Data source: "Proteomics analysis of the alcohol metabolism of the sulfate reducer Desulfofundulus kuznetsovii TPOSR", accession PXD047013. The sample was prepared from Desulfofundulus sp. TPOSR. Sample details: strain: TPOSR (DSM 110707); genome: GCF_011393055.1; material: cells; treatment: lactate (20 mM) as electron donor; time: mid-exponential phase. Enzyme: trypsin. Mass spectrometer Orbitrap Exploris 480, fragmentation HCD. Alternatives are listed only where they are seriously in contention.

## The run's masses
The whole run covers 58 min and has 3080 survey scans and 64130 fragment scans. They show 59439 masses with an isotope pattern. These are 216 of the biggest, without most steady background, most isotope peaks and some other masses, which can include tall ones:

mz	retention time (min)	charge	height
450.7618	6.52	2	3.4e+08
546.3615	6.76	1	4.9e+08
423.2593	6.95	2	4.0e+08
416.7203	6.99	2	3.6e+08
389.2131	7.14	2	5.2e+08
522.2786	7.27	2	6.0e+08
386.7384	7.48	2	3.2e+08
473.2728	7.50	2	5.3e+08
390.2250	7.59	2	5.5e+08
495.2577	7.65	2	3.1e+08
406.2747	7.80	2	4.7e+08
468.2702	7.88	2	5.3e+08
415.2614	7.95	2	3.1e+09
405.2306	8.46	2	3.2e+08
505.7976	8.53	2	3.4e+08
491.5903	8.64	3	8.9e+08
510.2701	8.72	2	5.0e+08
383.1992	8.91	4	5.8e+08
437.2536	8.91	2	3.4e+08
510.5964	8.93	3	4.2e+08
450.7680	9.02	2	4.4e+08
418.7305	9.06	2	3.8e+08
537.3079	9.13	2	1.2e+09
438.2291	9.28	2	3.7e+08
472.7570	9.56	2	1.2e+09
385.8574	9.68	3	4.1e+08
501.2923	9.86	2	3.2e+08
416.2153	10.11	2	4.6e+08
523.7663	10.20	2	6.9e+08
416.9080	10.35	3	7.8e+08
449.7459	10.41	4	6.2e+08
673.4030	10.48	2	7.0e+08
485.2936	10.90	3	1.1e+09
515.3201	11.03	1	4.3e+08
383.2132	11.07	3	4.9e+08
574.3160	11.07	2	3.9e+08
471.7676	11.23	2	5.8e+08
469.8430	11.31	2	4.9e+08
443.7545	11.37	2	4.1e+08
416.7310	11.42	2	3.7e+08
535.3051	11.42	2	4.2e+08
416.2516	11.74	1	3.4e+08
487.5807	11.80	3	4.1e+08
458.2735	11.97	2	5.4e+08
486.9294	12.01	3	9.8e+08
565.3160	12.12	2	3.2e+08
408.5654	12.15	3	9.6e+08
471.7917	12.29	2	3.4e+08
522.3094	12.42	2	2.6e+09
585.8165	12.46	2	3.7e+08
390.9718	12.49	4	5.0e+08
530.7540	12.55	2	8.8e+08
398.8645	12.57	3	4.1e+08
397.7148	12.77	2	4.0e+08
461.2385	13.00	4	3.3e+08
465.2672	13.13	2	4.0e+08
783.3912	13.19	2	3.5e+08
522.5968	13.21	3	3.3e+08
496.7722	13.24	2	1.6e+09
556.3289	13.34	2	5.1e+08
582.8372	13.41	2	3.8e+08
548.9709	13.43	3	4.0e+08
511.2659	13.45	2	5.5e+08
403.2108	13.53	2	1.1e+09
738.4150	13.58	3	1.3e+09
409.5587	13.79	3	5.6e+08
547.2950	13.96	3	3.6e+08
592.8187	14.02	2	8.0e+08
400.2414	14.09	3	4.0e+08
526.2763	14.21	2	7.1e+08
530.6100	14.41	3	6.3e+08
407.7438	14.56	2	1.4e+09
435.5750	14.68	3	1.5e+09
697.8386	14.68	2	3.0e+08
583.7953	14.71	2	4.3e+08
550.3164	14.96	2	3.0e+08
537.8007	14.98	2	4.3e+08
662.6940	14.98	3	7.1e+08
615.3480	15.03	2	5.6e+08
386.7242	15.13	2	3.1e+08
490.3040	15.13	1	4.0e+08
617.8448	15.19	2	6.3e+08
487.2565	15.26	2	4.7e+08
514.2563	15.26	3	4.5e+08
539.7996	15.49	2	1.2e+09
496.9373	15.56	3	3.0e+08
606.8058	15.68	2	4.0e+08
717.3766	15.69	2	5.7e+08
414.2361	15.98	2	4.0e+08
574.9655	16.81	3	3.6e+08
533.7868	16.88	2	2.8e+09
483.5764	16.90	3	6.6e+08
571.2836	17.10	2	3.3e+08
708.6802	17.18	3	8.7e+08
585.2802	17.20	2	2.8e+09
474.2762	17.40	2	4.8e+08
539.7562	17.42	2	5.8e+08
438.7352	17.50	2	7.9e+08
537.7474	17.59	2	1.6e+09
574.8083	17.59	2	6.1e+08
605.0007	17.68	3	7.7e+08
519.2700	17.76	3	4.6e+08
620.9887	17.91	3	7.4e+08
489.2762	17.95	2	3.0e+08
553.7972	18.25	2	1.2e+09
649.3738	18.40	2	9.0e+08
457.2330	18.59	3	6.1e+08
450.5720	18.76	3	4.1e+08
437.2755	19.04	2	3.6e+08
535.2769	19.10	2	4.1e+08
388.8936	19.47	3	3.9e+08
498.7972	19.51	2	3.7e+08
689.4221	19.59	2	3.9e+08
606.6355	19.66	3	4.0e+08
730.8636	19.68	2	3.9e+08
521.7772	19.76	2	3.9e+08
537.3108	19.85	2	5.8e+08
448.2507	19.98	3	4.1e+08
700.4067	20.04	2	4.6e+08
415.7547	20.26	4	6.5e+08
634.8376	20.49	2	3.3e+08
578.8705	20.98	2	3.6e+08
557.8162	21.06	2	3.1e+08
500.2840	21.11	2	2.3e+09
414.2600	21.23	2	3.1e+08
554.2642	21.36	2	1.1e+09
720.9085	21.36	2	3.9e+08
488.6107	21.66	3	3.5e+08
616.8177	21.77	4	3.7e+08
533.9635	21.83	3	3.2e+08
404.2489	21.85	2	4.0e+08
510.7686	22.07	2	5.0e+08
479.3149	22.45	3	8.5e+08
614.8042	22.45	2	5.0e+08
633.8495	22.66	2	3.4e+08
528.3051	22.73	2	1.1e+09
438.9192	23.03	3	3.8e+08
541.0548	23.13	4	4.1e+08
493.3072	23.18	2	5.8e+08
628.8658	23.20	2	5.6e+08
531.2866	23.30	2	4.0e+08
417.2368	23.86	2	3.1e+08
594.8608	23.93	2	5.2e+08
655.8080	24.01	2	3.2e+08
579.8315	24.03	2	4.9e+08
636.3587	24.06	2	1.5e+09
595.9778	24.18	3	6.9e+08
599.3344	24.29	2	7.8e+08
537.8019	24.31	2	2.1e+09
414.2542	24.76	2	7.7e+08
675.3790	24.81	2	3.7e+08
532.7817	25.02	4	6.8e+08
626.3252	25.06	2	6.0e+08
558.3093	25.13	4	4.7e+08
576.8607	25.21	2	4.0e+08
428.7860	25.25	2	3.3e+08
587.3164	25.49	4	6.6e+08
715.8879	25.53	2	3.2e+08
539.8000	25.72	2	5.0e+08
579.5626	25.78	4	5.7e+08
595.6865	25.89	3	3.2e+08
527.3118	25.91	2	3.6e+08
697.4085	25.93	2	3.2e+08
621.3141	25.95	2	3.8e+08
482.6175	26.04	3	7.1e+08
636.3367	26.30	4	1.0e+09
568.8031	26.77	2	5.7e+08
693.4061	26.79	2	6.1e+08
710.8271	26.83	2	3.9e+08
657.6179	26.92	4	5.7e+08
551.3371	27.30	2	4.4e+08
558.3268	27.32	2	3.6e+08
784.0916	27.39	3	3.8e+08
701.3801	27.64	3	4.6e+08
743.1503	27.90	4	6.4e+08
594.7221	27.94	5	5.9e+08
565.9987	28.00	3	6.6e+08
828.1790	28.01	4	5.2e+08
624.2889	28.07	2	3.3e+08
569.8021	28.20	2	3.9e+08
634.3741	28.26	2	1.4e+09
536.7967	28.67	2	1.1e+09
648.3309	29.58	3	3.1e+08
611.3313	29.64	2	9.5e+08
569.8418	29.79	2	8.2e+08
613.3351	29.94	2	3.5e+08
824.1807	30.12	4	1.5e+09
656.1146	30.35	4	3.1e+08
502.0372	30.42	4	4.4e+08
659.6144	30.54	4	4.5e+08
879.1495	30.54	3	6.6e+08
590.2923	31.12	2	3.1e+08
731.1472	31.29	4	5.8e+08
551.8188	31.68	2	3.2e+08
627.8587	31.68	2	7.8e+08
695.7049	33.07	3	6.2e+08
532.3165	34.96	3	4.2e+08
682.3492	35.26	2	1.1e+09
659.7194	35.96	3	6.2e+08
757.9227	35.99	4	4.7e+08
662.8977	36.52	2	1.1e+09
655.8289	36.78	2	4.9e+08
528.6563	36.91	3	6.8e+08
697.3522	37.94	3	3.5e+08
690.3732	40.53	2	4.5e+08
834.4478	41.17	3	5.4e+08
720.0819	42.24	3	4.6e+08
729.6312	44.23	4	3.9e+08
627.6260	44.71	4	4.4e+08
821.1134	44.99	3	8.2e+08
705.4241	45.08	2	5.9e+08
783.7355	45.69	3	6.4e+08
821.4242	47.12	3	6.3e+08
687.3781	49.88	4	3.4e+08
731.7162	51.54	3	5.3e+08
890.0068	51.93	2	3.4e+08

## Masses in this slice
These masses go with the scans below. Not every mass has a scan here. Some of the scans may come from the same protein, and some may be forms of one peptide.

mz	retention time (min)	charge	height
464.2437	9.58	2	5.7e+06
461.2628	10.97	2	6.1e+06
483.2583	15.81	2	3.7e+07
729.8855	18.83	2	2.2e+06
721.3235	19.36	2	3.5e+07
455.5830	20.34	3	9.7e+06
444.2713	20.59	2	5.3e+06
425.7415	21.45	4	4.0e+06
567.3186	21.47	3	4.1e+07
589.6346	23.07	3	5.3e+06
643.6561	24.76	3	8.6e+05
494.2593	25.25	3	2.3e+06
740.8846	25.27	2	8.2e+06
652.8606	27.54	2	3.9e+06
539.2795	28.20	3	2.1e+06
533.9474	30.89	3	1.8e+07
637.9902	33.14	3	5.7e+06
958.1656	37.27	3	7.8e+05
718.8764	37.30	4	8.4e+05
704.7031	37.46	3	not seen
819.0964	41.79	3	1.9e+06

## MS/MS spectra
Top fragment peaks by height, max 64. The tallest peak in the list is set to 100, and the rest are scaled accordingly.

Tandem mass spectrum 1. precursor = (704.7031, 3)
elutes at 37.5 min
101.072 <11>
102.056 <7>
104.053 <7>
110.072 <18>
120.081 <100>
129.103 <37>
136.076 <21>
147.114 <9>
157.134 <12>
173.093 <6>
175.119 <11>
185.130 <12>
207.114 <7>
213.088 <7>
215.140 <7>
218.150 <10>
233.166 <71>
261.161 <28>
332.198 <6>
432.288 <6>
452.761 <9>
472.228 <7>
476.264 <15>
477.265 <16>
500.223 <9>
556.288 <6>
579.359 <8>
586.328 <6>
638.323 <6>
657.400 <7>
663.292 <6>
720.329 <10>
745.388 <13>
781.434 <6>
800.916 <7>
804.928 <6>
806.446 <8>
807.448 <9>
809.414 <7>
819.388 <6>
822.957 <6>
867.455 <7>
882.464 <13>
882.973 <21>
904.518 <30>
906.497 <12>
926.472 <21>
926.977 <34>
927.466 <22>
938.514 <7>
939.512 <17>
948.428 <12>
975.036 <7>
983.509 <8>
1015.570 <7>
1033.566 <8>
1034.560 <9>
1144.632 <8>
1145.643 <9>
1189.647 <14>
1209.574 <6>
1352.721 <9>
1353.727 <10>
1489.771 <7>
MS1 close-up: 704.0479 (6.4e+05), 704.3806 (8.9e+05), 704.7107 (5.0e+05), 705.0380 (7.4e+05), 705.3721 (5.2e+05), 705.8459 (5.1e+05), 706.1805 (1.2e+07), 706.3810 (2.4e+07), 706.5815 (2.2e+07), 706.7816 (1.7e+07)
Likeliest peptide: FLAYQHYGVEPDIFTLAK (99%)
Ion assignments:
120.08: imm F
233.17: a2
129.10: y1-H2O
926.98: y16(2+)+i
904.52: y8
261.16: b2
926.47: y16(2+)
136.08: imm Y
110.07: imm H
1189.65: y11
745.39: y13(2+)
157.13: internal LA-CO
185.13: internal LA
101.07: imm Q
1353.73: y12+i
218.15: y2
1352.72: y12
147.11: y1
1034.56: y9+i
452.76: y8(2+)
807.45: y7
579.36: y5
983.51: b17(2+)
1033.57: y9
800.92: y14-NH3(2+)
213.09: internal PD
809.41: y14(2+)
102.06: imm E
1489.77: y13
215.14: internal TL
332.20: b3
432.29: y4
586.33: y11-H2O(2+)

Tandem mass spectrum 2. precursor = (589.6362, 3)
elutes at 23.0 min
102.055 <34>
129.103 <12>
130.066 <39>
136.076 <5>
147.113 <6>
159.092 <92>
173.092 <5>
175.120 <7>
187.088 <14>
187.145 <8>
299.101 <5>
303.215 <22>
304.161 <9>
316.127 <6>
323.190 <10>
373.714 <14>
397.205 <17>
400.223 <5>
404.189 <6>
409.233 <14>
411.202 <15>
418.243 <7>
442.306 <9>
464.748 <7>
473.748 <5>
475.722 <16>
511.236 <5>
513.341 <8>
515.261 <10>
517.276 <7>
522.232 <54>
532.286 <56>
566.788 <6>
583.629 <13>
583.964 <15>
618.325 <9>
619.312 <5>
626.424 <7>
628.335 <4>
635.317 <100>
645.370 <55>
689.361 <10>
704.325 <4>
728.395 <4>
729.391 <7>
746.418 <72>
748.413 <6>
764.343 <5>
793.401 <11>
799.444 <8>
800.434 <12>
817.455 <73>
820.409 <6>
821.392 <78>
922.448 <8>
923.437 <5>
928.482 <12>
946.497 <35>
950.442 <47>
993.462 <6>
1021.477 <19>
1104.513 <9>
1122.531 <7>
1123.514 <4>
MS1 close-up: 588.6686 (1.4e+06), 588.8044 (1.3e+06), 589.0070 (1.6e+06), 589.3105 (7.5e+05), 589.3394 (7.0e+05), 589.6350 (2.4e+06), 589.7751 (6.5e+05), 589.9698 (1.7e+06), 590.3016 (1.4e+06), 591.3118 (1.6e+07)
Likeliest peptide: YRSDIWEATLNDRK (99%)
Ion assignments:
635.32: b5
159.09: imm W
821.39: b6
817.46: y7
746.42: y6
532.29: y4
645.37: y5
522.23: b4
950.44: b7
946.50: y8
102.06: imm E
303.22: y2
1021.48: b8
475.72: b7(2+)
583.96: parent-NH3(3+)
411.20: b6(2+)
409.23: y7(2+)
373.71: y6(2+)
583.63: parent-H2O(3+)
129.10: y1-H2O
800.43: y7-NH3
928.48: y8-H2O
793.40: y13-H2O(2+)
323.19: y5(2+)
515.26: y4-NH3
1104.51: b9-H2O
922.45: a7
799.44: y7-H2O
1122.53: b9
418.24: y3
729.39: y6-NH3
464.75: y8-H2O(2+)
147.11: y1
566.79: y9(2+)
511.24: b8(2+)
136.08: imm Y
400.22: internal ATLN
173.09: internal AT
473.75: y8(2+)

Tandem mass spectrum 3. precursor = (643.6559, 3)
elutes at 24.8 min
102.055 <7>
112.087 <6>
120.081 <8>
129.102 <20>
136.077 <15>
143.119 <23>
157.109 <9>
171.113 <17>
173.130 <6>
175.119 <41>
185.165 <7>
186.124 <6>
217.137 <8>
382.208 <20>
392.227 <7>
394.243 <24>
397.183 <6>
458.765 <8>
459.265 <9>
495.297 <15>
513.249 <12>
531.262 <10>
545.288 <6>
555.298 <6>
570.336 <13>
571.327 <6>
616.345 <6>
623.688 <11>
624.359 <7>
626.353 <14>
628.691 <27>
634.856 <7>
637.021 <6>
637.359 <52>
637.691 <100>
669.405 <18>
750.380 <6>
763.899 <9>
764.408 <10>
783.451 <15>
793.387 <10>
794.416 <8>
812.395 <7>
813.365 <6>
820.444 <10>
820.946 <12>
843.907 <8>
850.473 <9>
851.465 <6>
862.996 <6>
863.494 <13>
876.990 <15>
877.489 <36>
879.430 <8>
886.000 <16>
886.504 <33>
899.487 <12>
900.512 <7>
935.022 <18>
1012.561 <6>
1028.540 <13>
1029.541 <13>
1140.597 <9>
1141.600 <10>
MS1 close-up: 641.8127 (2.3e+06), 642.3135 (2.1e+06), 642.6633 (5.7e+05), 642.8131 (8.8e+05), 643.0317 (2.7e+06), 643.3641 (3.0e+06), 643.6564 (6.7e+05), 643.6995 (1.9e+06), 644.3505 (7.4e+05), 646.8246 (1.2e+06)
Likeliest peptide: GLATSDETFAVVKAM(+15.99)SER as its M+1 isotope (55%); alternatively something else (45%)
Ion assignments:
175.12: y1
143.12: a2
171.11: b2
793.39: y14(2+)
157.11: y1-H2O
879.43: y16(2+)
120.08: imm F
843.91: y15(2+)
102.06: imm E
112.09: imm R-NH3

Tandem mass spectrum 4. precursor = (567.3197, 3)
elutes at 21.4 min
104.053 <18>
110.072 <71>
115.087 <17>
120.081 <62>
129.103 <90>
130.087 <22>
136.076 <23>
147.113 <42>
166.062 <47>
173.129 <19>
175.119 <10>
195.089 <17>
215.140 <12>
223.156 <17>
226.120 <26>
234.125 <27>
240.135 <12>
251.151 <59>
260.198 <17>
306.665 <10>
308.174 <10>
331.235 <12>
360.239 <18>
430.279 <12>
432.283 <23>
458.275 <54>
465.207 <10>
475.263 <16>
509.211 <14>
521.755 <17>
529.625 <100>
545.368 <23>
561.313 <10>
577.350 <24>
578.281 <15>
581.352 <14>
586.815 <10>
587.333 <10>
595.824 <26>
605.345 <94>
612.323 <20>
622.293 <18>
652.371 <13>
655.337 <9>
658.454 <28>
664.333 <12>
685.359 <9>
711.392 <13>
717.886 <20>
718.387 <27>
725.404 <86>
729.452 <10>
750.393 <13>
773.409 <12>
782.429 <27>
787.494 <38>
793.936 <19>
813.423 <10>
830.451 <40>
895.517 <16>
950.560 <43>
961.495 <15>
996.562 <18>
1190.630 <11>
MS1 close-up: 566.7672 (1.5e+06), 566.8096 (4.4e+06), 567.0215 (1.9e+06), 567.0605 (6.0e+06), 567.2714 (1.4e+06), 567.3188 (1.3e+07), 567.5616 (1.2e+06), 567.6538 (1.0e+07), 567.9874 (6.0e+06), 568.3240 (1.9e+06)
Likeliest peptide: IHGGQEKYEIITALK (99%)
Ion assignments:
529.63: y14(3+)
129.10: y1-H2O
725.40: y13(2+)
110.07: imm H
251.15: b2
950.56: y8
147.11: y1
787.49: y7
658.45: y6
136.08: imm Y
545.37: y5
432.28: y4
130.09: y1-NH3
793.94: y14(2+)
622.29: b6
260.20: y2
223.16: a2
521.76: b9(2+)
750.39: b7
331.24: y3
561.31: parent-H2O(3+)
308.17: b3
685.36: b12(2+)
Probable second peptide in the scan: RSTIFPQMIGHTLAVHDGRK [z=4] - y3 360.24, b4 458.28, y4 475.26, b5 605.35, y5 612.32, y6 711.39, y7 782.43, b7 830.45, y8 895.52, b8 961.50, y9 996.56

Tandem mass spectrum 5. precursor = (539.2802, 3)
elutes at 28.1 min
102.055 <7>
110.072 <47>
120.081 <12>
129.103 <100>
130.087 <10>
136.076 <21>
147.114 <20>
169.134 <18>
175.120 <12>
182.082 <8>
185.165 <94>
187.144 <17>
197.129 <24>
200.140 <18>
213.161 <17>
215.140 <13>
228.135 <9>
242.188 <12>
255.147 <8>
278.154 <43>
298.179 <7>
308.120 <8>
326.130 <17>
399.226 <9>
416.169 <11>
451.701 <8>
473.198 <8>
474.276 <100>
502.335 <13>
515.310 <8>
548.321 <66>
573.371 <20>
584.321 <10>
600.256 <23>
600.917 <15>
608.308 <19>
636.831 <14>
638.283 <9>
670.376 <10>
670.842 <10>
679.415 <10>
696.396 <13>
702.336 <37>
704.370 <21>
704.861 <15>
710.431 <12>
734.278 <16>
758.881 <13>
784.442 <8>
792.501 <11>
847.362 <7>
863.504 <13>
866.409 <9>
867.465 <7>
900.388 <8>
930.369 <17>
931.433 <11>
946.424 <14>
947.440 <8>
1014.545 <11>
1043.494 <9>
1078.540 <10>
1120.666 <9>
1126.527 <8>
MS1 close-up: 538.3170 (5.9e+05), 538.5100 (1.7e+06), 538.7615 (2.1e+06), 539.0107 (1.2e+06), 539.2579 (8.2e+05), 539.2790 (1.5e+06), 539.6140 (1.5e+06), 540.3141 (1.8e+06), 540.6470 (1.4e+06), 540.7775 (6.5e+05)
Likeliest peptide: VIGMHFM(+15.99)NPVPVMK (99%)
Ion assignments:
129.10: y1-H2O
474.28: y4
185.17: a2
110.07: imm H
278.15: y2
702.34: y12(2+)
147.11: y1
608.31: y10(2+)
326.13: internal GMH
213.16: b2
946.42: b8
758.88: y13(2+)
120.08: imm F
242.19: a3
1014.55: y9-CH4SO
1078.54: y9
130.09: y1-NH3
1043.49: b9
784.44: y7
473.20: internal GMHF

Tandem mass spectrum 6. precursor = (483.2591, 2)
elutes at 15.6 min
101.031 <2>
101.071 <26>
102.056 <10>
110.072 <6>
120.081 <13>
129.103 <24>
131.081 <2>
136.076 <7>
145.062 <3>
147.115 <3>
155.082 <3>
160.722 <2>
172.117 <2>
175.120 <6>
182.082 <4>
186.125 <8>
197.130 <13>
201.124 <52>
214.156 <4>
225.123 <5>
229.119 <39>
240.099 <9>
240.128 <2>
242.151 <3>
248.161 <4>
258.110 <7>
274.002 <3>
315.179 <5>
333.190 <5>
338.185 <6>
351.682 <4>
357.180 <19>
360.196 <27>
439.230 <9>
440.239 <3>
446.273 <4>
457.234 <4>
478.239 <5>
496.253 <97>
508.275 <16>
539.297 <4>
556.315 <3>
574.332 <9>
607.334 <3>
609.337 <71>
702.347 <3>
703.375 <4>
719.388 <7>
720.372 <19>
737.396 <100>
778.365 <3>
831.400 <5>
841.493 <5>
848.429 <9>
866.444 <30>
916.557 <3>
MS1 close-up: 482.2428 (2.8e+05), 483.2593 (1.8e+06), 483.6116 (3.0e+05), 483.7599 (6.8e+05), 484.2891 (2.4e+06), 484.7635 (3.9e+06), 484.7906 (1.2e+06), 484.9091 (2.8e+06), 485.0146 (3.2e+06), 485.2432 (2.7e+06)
Likeliest peptide: VEQLGTRY (99%)
Ion assignments:
737.40: y6
496.25: y4
609.34: y5
201.12: a2
229.12: b2
866.44: y7
360.20: y6-H2O(2+)
101.07: imm Q
357.18: b3
720.37: y6-NH3
102.06: imm E
848.43: y7-H2O
240.10: internal EQ-H2O
439.23: y3
136.08: imm Y
258.11: internal EQ
719.39: y6-H2O
338.19: y2
478.24: y4-H2O
315.18: internal GTR
182.08: y1
214.16: internal QL-CO
242.15: internal QL

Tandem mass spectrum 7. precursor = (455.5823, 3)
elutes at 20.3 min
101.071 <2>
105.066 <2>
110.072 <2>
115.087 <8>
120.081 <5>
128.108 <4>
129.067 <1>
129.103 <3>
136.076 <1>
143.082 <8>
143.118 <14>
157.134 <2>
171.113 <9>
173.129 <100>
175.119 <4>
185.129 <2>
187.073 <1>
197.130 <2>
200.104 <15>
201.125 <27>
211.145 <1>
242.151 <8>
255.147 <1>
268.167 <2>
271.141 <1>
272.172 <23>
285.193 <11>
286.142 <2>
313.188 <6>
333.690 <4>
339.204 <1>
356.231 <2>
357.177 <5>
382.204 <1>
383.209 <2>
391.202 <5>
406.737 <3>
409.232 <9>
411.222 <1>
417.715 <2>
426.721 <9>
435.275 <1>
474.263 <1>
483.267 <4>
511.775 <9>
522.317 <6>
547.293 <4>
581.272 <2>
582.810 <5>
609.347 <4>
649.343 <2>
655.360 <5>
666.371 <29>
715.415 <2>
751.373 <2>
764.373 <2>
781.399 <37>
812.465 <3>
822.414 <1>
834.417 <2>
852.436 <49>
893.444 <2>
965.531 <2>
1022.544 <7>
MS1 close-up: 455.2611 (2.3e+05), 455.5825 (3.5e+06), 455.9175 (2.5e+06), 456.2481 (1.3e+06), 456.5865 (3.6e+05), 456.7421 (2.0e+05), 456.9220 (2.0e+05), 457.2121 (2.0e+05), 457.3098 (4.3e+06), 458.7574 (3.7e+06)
Likeliest peptide: no confident match

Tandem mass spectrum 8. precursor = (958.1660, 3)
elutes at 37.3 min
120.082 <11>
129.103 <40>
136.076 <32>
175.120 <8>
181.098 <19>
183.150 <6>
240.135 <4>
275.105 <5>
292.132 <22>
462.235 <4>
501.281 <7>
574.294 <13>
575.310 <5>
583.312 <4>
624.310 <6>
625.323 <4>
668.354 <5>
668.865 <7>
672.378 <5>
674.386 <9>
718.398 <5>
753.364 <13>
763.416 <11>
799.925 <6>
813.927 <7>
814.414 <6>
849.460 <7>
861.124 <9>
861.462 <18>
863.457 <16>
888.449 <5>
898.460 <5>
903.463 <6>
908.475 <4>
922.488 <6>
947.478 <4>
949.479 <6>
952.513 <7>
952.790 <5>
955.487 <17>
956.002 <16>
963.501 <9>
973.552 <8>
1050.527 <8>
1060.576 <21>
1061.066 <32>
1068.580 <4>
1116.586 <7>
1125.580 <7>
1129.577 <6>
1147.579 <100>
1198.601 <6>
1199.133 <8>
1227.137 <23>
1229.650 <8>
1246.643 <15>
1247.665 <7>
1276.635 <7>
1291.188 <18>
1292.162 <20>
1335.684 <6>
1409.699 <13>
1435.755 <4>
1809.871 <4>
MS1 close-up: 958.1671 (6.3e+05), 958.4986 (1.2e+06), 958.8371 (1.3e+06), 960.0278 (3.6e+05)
Likeliest peptide: YQKGFEPLPAGFKYVPFNDVEALSR (99%)
Ion assignments:
1147.58: y10
136.08: imm Y
1227.14: y22(2+)
292.13: b2
1060.58: y19(2+)
861.46: y23(3+)+i
1291.19: y23(2+)
955.49: y17(2+)
863.46: b15(2+)
1246.64: y11
1409.70: y12
574.29: y10(2+)
753.36: b6
120.08: imm F
861.12: y23(3+)
963.50: b8
674.39: y6
175.12: y1
1050.53: y9
813.93: b14(2+)
1116.59: y20-NH3(2+)
1335.68: b12
624.31: b5
903.46: y8
1129.58: y10-H2O
575.31: y5
898.46: y16-NH3(2+)
668.35: b12(2+)
275.11: b2-NH3
462.24: internal KGFE

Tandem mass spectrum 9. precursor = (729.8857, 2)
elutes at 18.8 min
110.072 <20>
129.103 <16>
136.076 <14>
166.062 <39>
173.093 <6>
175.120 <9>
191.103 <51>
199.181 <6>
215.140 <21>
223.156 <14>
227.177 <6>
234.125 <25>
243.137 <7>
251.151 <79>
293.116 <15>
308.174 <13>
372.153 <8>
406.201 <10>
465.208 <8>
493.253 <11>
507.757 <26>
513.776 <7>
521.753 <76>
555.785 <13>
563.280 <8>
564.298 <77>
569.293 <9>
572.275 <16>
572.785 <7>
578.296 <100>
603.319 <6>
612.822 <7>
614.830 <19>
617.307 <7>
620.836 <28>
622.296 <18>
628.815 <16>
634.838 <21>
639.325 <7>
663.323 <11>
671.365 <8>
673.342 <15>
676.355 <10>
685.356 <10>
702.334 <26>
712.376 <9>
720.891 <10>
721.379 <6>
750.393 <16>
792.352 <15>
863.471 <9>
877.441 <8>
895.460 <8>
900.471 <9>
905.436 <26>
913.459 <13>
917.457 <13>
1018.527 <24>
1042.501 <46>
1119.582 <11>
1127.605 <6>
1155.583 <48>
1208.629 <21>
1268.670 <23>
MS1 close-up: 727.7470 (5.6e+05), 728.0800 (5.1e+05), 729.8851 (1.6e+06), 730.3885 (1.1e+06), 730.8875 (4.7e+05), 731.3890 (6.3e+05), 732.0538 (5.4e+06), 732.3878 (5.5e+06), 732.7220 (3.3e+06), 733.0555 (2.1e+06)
Relative to scan 4, the neutral mass is about 241.18 Da lighter. Recurring here: scan 4's b2, b3, b6, b7, b9(2+) and b12(2+). Moved by the same mass, divided by the ion's charge: scan 4's y4 to 191.10 (y2 here), y14(2+) to 673.34 (y12(2+) here).
Likeliest peptide: IHGGQEKYEIITA (99%)
Ion assignments:
578.30: b10(2+)
251.15: b2
521.75: b9(2+)
191.10: y2
1155.58: b10
1042.50: b9
1268.67: b11
634.84: b11(2+)
215.14: internal IT
1208.63: y11
110.07: imm H
622.30: b6
750.39: b7
673.34: y12(2+)
293.12: internal YE
136.08: imm Y
223.16: a2
308.17: b3
913.46: b8
493.25: b5
406.20: internal YEI
676.36: b12-H2O(2+)
685.36: b12(2+)
569.29: b10-H2O(2+)
372.15: internal GGQE
243.14: internal EI
721.38: parent-NH3(2+)
199.18: internal II-CO
173.09: y2-H2O
227.18: internal II

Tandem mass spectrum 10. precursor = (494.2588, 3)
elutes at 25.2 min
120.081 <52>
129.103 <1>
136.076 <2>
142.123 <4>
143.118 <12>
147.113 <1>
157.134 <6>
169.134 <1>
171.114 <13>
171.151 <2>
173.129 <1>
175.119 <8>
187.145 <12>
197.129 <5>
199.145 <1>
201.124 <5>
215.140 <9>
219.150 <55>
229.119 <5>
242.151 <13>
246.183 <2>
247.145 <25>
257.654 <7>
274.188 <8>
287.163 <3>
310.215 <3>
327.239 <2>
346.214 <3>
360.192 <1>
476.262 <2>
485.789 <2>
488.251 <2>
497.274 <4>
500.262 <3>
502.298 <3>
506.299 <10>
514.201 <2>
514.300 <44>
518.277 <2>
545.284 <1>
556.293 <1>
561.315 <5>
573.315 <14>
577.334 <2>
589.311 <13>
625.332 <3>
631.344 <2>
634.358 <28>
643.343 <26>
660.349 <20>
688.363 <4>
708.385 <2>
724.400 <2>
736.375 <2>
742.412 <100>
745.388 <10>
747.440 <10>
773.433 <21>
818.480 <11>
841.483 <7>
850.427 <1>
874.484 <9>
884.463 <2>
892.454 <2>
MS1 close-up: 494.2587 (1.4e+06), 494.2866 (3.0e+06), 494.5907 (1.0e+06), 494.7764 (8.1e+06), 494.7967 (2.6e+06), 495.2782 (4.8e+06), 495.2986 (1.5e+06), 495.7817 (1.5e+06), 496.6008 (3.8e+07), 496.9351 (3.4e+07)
Likeliest peptide: RYPTAFGGELDVR (99%)
Ion assignments:
120.08: imm F
589.31: b5
745.39: y7
175.12: y1
274.19: y2
561.32: a5
688.36: y6
502.30: y4
500.26: b4-H2O
736.38: b6
708.39: a6
518.28: b4
136.08: imm Y
631.34: y5
488.25: parent-H2O(3+)
892.45: y8
850.43: b8

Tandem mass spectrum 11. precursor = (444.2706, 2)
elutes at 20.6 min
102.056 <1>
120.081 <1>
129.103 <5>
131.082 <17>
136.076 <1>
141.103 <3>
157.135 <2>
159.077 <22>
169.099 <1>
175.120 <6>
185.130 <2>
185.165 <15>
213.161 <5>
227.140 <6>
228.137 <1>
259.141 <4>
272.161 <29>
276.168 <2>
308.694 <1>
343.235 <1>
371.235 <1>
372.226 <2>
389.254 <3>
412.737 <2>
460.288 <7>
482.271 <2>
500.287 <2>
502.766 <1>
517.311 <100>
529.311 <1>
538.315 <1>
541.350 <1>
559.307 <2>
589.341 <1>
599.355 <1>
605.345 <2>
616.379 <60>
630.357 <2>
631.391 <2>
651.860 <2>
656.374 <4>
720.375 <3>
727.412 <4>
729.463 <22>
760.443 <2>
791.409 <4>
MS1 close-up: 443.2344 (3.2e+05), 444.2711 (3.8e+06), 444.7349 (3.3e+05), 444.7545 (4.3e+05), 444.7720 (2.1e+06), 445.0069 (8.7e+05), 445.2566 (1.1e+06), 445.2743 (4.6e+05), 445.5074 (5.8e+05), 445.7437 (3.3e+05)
Likeliest peptide: SALVGALTR (99%)
Ion assignments:
517.31: y5
616.38: y6
272.16: b3
159.08: b2
729.46: y7
131.08: a2
185.17: internal LV-CO
460.29: y4
175.12: y1
213.16: internal LV
259.14: y2-NH3
389.25: y3
500.29: y5-NH3
157.14: internal AL-CO
276.17: y2
372.23: y3-NH3
185.13: internal AL
308.69: y6(2+)
228.14: internal VGA
599.36: y6-NH3

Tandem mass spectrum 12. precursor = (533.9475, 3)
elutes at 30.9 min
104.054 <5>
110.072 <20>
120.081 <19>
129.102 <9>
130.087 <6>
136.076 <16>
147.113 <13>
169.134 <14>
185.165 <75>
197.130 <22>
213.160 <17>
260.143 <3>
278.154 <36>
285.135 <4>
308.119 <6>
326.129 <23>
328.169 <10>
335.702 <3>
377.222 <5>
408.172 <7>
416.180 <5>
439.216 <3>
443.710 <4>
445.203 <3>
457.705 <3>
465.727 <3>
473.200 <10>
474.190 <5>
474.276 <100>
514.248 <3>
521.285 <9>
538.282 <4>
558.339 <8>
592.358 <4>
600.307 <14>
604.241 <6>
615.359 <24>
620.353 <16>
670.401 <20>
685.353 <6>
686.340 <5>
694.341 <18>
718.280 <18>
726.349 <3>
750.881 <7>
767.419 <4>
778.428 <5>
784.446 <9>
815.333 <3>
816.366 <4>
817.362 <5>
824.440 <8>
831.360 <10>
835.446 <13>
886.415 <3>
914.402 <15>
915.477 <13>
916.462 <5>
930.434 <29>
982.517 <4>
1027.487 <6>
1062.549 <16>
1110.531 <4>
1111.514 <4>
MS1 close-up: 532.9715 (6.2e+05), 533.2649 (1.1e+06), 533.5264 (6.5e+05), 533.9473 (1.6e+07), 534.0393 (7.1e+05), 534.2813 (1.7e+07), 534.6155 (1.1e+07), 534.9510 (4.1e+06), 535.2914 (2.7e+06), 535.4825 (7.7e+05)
Relative to scan 5, the neutral mass is about 16.00 Da lighter. The peaks in common include that scan's b2, y1, y2, y4 and y7. Moved by the same mass, divided by the ion's charge: scan 5's b8 to 930.43, b9 to 1027.49, y9 to 1062.55, y10(2+) to 600.31, y12(2+) to 694.34.
Likeliest peptide: VIGMHFMNPVPVMK (99%)
Ion assignments:
474.28: y4
185.17: a2
278.15: y2
930.43: b8
326.13: internal GMH
197.13: internal PV
110.07: imm H
670.40: y6
120.08: imm F
694.34: y12(2+)
213.16: b2
1062.55: y9
600.31: y10(2+)
169.13: internal PV-CO
147.11: y1
915.48: y8
473.20: internal GMHF
328.17: internal PVM
784.45: y7
129.10: y1-H2O
750.88: y13(2+)
685.35: b6
1027.49: b9
130.09: y1-NH3
377.22: y3
104.05: imm M
285.14: internal HF
538.28: b5
767.42: y7-NH3
260.14: y2-H2O
335.70: y6(2+)
514.25: b9(2+)
439.22: internal IGMH
Probable second peptide in the scan: HGGIVGVFGYGGGVIGR [z=3] - b6 521.29, y6 558.34, y7 615.36, b7 620.35, y8 778.43, b9 824.44, y9 835.45, y10 982.52

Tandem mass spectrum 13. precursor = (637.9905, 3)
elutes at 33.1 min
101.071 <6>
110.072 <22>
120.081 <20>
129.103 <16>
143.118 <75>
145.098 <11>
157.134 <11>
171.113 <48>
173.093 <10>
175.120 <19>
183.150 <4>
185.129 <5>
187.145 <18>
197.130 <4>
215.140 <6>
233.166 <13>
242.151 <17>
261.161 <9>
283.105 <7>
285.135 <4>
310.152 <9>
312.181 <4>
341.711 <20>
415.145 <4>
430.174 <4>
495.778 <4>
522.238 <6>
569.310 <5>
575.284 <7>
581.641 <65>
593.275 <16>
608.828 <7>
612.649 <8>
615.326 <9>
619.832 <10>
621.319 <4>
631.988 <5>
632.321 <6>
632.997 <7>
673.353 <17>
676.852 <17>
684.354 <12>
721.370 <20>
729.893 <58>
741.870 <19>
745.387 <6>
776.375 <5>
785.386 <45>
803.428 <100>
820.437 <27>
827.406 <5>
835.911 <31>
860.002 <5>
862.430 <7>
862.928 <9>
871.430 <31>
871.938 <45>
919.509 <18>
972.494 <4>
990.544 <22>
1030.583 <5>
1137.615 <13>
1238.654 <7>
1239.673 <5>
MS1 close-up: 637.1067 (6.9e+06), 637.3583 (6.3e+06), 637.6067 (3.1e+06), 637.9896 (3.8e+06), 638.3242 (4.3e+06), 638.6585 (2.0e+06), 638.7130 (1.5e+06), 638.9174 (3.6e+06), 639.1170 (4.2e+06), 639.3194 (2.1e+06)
Likeliest peptide: GLATSDETFAVVKAMSER (99%)
Ion assignments:
143.12: a2
171.11: b2
871.94: y16(2+)+i
785.39: y14(2+)
871.43: y16(2+)
835.91: y15(2+)
820.44: y7
990.54: y9
120.08: imm F
721.37: y6
741.87: y13(2+)
175.12: y1
919.51: y8
242.15: b3
593.28: y5
1137.62: y10
684.35: y12(2+)
157.13: internal LA-CO
145.10: internal AT-CO
173.09: internal AT
619.83: y11(2+)
862.93: y16-H2O(2+)+i
862.43: y16-H2O(2+)
1238.65: y11
632.32: parent-NH3(3+)
522.24: y4
569.31: y10(2+)
185.13: internal LA
631.99: parent-H2O(3+)
776.38: y14-H2O(2+)
495.78: y9(2+)

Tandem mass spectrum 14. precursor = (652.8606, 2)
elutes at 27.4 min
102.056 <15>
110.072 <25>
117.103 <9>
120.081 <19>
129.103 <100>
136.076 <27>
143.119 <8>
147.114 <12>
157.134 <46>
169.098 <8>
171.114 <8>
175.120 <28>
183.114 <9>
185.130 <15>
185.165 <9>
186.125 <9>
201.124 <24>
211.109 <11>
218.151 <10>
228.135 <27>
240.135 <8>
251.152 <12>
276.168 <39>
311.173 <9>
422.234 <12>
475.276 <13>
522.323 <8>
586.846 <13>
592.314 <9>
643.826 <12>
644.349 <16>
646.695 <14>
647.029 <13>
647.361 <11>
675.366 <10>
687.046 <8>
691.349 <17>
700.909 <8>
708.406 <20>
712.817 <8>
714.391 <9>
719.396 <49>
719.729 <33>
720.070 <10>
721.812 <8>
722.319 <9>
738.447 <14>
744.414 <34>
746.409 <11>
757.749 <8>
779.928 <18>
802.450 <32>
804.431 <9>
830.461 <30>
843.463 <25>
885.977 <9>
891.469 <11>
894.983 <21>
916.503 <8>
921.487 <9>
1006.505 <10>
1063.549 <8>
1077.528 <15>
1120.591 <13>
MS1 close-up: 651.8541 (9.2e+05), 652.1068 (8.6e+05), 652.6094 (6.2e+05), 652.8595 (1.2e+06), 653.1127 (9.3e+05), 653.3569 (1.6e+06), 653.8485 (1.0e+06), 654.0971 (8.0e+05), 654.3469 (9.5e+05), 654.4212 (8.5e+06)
Likeliest peptide: ALGGGFPIGAM(+15.99)VAK (90%)
Ion assignments:
129.10: y1-H2O
157.13: a2
802.45: y8
201.12: y2-NH3
120.08: imm F
644.35: parent-NH3(2+)
185.13: b2
1120.59: y12
147.11: y1
218.15: y2
592.31: y6

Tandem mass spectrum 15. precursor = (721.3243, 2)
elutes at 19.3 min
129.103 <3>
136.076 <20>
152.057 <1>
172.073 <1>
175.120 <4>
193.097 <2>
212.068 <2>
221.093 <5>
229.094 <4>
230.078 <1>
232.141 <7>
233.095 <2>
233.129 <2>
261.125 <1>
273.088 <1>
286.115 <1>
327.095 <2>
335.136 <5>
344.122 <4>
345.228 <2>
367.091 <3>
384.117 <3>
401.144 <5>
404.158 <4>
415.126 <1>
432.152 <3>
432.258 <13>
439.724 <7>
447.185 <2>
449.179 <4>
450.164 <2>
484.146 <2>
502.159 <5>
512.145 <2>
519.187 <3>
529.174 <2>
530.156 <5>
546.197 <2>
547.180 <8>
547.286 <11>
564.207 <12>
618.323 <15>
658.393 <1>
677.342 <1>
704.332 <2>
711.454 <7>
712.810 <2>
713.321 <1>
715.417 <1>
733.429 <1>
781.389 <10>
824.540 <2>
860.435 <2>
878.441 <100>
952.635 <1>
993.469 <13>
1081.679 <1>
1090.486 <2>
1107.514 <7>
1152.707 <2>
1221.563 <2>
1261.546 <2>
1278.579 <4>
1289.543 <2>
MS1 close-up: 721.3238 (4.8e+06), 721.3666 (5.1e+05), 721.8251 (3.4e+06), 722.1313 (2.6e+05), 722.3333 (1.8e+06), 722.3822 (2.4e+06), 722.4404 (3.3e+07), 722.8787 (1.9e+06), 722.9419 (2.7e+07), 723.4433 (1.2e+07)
Likeliest peptide: YGNNDPYADSIGR (99%)
Ion assignments:
878.44: y8
136.08: imm Y
618.32: y6
432.26: y4
993.47: y9
564.21: b5
547.29: y5
781.39: y7
547.18: b5-NH3
232.14: y2
1107.51: y10
439.72: y8(2+)
335.14: b3
221.09: b2
401.14: internal GNND
175.12: y1
229.09: internal NN
449.18: b4
1278.58: y12
344.12: internal NND
432.15: b4-NH3
712.81: parent-NH3(2+)
860.44: y8-H2O
345.23: y3
233.13: internal PY-CO
1221.56: y11
193.10: a2
1090.49: y10-NH3
546.20: b5-H2O
1261.55: y12-NH3
172.07: internal GN
230.08: internal ND
261.13: internal PY
286.12: internal GNN

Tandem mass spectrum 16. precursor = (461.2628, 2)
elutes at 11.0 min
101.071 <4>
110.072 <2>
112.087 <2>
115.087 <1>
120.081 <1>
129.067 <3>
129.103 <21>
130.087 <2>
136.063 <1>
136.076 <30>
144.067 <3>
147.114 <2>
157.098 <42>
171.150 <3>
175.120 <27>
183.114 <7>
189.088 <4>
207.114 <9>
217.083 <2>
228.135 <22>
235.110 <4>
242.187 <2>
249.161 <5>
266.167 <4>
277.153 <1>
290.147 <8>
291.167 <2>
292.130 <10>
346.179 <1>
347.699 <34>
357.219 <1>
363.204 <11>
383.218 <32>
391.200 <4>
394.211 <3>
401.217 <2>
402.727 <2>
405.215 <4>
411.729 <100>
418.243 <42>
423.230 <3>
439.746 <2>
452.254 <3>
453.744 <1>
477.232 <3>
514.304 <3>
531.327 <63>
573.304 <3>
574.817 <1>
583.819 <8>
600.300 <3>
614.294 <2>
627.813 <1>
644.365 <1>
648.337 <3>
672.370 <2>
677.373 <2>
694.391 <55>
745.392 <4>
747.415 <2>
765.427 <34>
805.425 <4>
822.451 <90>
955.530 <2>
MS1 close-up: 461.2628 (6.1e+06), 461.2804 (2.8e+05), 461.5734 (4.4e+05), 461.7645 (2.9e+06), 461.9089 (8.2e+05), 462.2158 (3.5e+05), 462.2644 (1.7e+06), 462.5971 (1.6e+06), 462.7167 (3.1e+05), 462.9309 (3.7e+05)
Likeliest peptide: VGAYLKDR (99%)
Ion assignments:
411.73: y7(2+)
822.45: y7
531.33: y4
694.39: y5
418.24: y3
157.10: b2
765.43: y6
347.70: y5(2+)
383.22: y6(2+)
136.08: imm Y
175.12: y1
228.14: b3
129.10: a2
363.20: a4
292.13: internal GAY
207.11: internal AY-CO
290.15: y2
266.17: y4(2+)
805.43: y7-NH3
405.22: internal GAYL
235.11: internal AY
101.07: internal GA-CO
391.20: b4
129.07: internal GA
452.25: parent-H2O(2+)
514.30: y4-NH3
401.22: y3-NH3
112.09: imm R-NH3
242.19: internal LK
402.73: y7-H2O(2+)
Probable second peptide in the scan: DTSLRVPHGESGK [z=3] - y1 147.11, b2 217.08, y3 291.17, y5 477.23, b5 573.30, y6 614.29, b6 672.37

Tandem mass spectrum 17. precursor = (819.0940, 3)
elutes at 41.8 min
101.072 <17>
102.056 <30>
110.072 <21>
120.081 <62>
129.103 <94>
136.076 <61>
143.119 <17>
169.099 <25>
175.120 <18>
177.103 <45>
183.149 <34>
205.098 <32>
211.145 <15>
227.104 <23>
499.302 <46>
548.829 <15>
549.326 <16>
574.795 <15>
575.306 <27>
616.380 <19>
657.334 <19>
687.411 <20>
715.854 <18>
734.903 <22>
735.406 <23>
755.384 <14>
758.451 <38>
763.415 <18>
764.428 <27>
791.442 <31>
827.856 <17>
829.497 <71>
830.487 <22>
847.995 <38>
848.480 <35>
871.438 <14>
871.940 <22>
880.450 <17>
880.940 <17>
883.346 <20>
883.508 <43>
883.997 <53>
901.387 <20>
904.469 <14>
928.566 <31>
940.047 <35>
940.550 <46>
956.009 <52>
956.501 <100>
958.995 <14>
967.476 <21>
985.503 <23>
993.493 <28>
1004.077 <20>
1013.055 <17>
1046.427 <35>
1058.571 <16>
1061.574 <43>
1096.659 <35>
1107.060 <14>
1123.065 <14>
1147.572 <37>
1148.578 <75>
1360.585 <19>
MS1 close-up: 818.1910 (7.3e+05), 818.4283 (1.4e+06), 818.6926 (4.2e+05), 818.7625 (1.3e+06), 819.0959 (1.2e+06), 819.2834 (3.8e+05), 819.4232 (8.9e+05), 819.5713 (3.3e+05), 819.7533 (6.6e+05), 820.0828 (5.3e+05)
Likeliest peptide: GFEPLPAGFKYVPFNDVEALSR as its M+2 isotope (50%); alternatively something else (50%)
Ion assignments:
1148.58: y10+i
120.08: imm F
136.08: imm Y
177.10: a2
1147.57: y10
205.10: b2
102.06: imm E
575.31: y5
871.94: y15(2+)+i
175.12: y1
871.44: y15(2+)

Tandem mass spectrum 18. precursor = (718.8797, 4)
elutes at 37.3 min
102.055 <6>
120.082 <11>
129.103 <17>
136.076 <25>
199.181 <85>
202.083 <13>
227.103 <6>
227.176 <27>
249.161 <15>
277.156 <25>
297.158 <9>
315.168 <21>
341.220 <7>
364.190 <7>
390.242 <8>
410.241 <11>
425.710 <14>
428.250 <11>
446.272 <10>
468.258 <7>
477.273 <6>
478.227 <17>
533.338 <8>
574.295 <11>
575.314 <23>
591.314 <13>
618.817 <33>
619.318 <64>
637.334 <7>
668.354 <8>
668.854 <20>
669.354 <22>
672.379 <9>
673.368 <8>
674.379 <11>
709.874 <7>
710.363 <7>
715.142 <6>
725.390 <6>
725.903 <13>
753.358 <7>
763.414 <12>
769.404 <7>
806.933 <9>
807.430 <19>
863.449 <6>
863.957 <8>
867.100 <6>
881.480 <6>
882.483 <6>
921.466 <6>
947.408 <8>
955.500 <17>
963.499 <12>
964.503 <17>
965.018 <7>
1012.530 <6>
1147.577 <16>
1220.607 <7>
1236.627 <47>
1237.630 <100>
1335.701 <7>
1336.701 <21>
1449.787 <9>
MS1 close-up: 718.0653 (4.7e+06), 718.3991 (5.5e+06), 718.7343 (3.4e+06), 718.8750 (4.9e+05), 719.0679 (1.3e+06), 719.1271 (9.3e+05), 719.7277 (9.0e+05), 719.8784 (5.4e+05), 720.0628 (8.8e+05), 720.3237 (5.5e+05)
The same neutral mass as scan 8, at another charge and at about the same time. The peaks in common include that scan's b6, b8, b15(2+), y5, y6, y10, y10(2+) and y17(2+).
Likeliest peptide: YQKGFEPLPAGFKYVPFNDVEALSR (90%)
Ion assignments:
136.08: imm Y
575.31: y5
955.50: y17(2+)
1147.58: y10
425.71: b7(2+)
963.50: b8
674.38: y6
574.30: y10(2+)
120.08: imm F
446.27: y4
863.96: b15(2+)+i
753.36: b6
637.33: y17(3+)
769.40: y13(2+)
863.45: b15(2+)
102.06: imm E
Probable second peptide in the scan: LINSLYIVPEELEQHNLK [z=3] - b2 227.18, b3 341.22, b4 428.25, y7 881.48, y10 1236.63, y11 1335.70

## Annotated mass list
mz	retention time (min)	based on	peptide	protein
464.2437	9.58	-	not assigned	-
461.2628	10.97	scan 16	VGAYLKDR	argD
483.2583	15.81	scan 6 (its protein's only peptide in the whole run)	VEQLGTRY	Flagellar motor switch protein FliN/FliY (A0A1M6FUP9) (rests on one peptide)
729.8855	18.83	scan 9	IHGGQEKYEIITA	argD
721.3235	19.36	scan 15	YGNNDPYADSIGR	Glycyl radical protein (A0A6N7IUB7)
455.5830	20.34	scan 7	not assigned	-
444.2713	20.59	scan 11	SALVGALTR	TGS domain-containing protein (A0A1M6AFM7)
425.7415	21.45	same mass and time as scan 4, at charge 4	IHGGQEKYEIITALK	argD
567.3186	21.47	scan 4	IHGGQEKYEIITALK	argD
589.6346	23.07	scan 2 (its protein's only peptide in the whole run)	YRSDIWEATLNDRK	Uncharacterized protein (A0A6N7IUC6) (rests on one peptide)
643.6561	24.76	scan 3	GLATSDETFAVVKAM(+15.99)SER as its M+1 isotope (uncertain)	3-hydroxybutyryl-CoA dehydrogenase (A0A1M6KEN2), if the peptide is right
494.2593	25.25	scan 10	RYPTAFGGELDVR	Glycyl radical protein (A0A6N7IUB7)
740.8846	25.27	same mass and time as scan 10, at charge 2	RYPTAFGGELDVR	Glycyl radical protein (A0A6N7IUB7)
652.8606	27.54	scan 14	ALGGGFPIGAM(+15.99)VAK	argD
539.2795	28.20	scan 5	VIGMHFM(+15.99)NPVPVMK	3-hydroxybutyryl-CoA dehydrogenase (A0A1M6KEN2)
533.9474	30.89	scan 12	VIGMHFMNPVPVMK	3-hydroxybutyryl-CoA dehydrogenase (A0A1M6KEN2)
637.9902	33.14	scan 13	GLATSDETFAVVKAMSER	3-hydroxybutyryl-CoA dehydrogenase (A0A1M6KEN2)
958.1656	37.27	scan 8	YQKGFEPLPAGFKYVPFNDVEALSR	argD
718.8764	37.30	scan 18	YQKGFEPLPAGFKYVPFNDVEALSR	argD
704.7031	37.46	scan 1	FLAYQHYGVEPDIFTLAK	argD
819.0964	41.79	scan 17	GFEPLPAGFKYVPFNDVEALSR as its M+2 isotope (uncertain)	argD, if the peptide is right

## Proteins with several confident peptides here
- Scans 1, 4, 8, 9, 14, 16 and 18: 6 peptides of Acetylornithine aminotransferase (argD, A0A1M6J1T1, Desulfofundulus thermosubterraneus). These scans cover residues 122-136, 154-178, 235-266 and 311-318 of its 398 residues. Scan 17 may belong here too.
- Scans 5, 12 and 13: 2 peptides of 3-hydroxybutyryl-CoA dehydrogenase (SAMN02745219_02856, A0A1M6KEN2, Desulfofundulus thermosubterraneus). These scans cover residues 136-149 and 156-173 of its 284 residues. Scan 3 may belong here too.
- Scans 10 and 15: 2 peptides of Glycyl radical protein (GFC01_15735, A0A6N7IUB7, Desulfofundulus thermobenzoicus). These scans cover residues 642-654 and 666-678 of its 829 residues.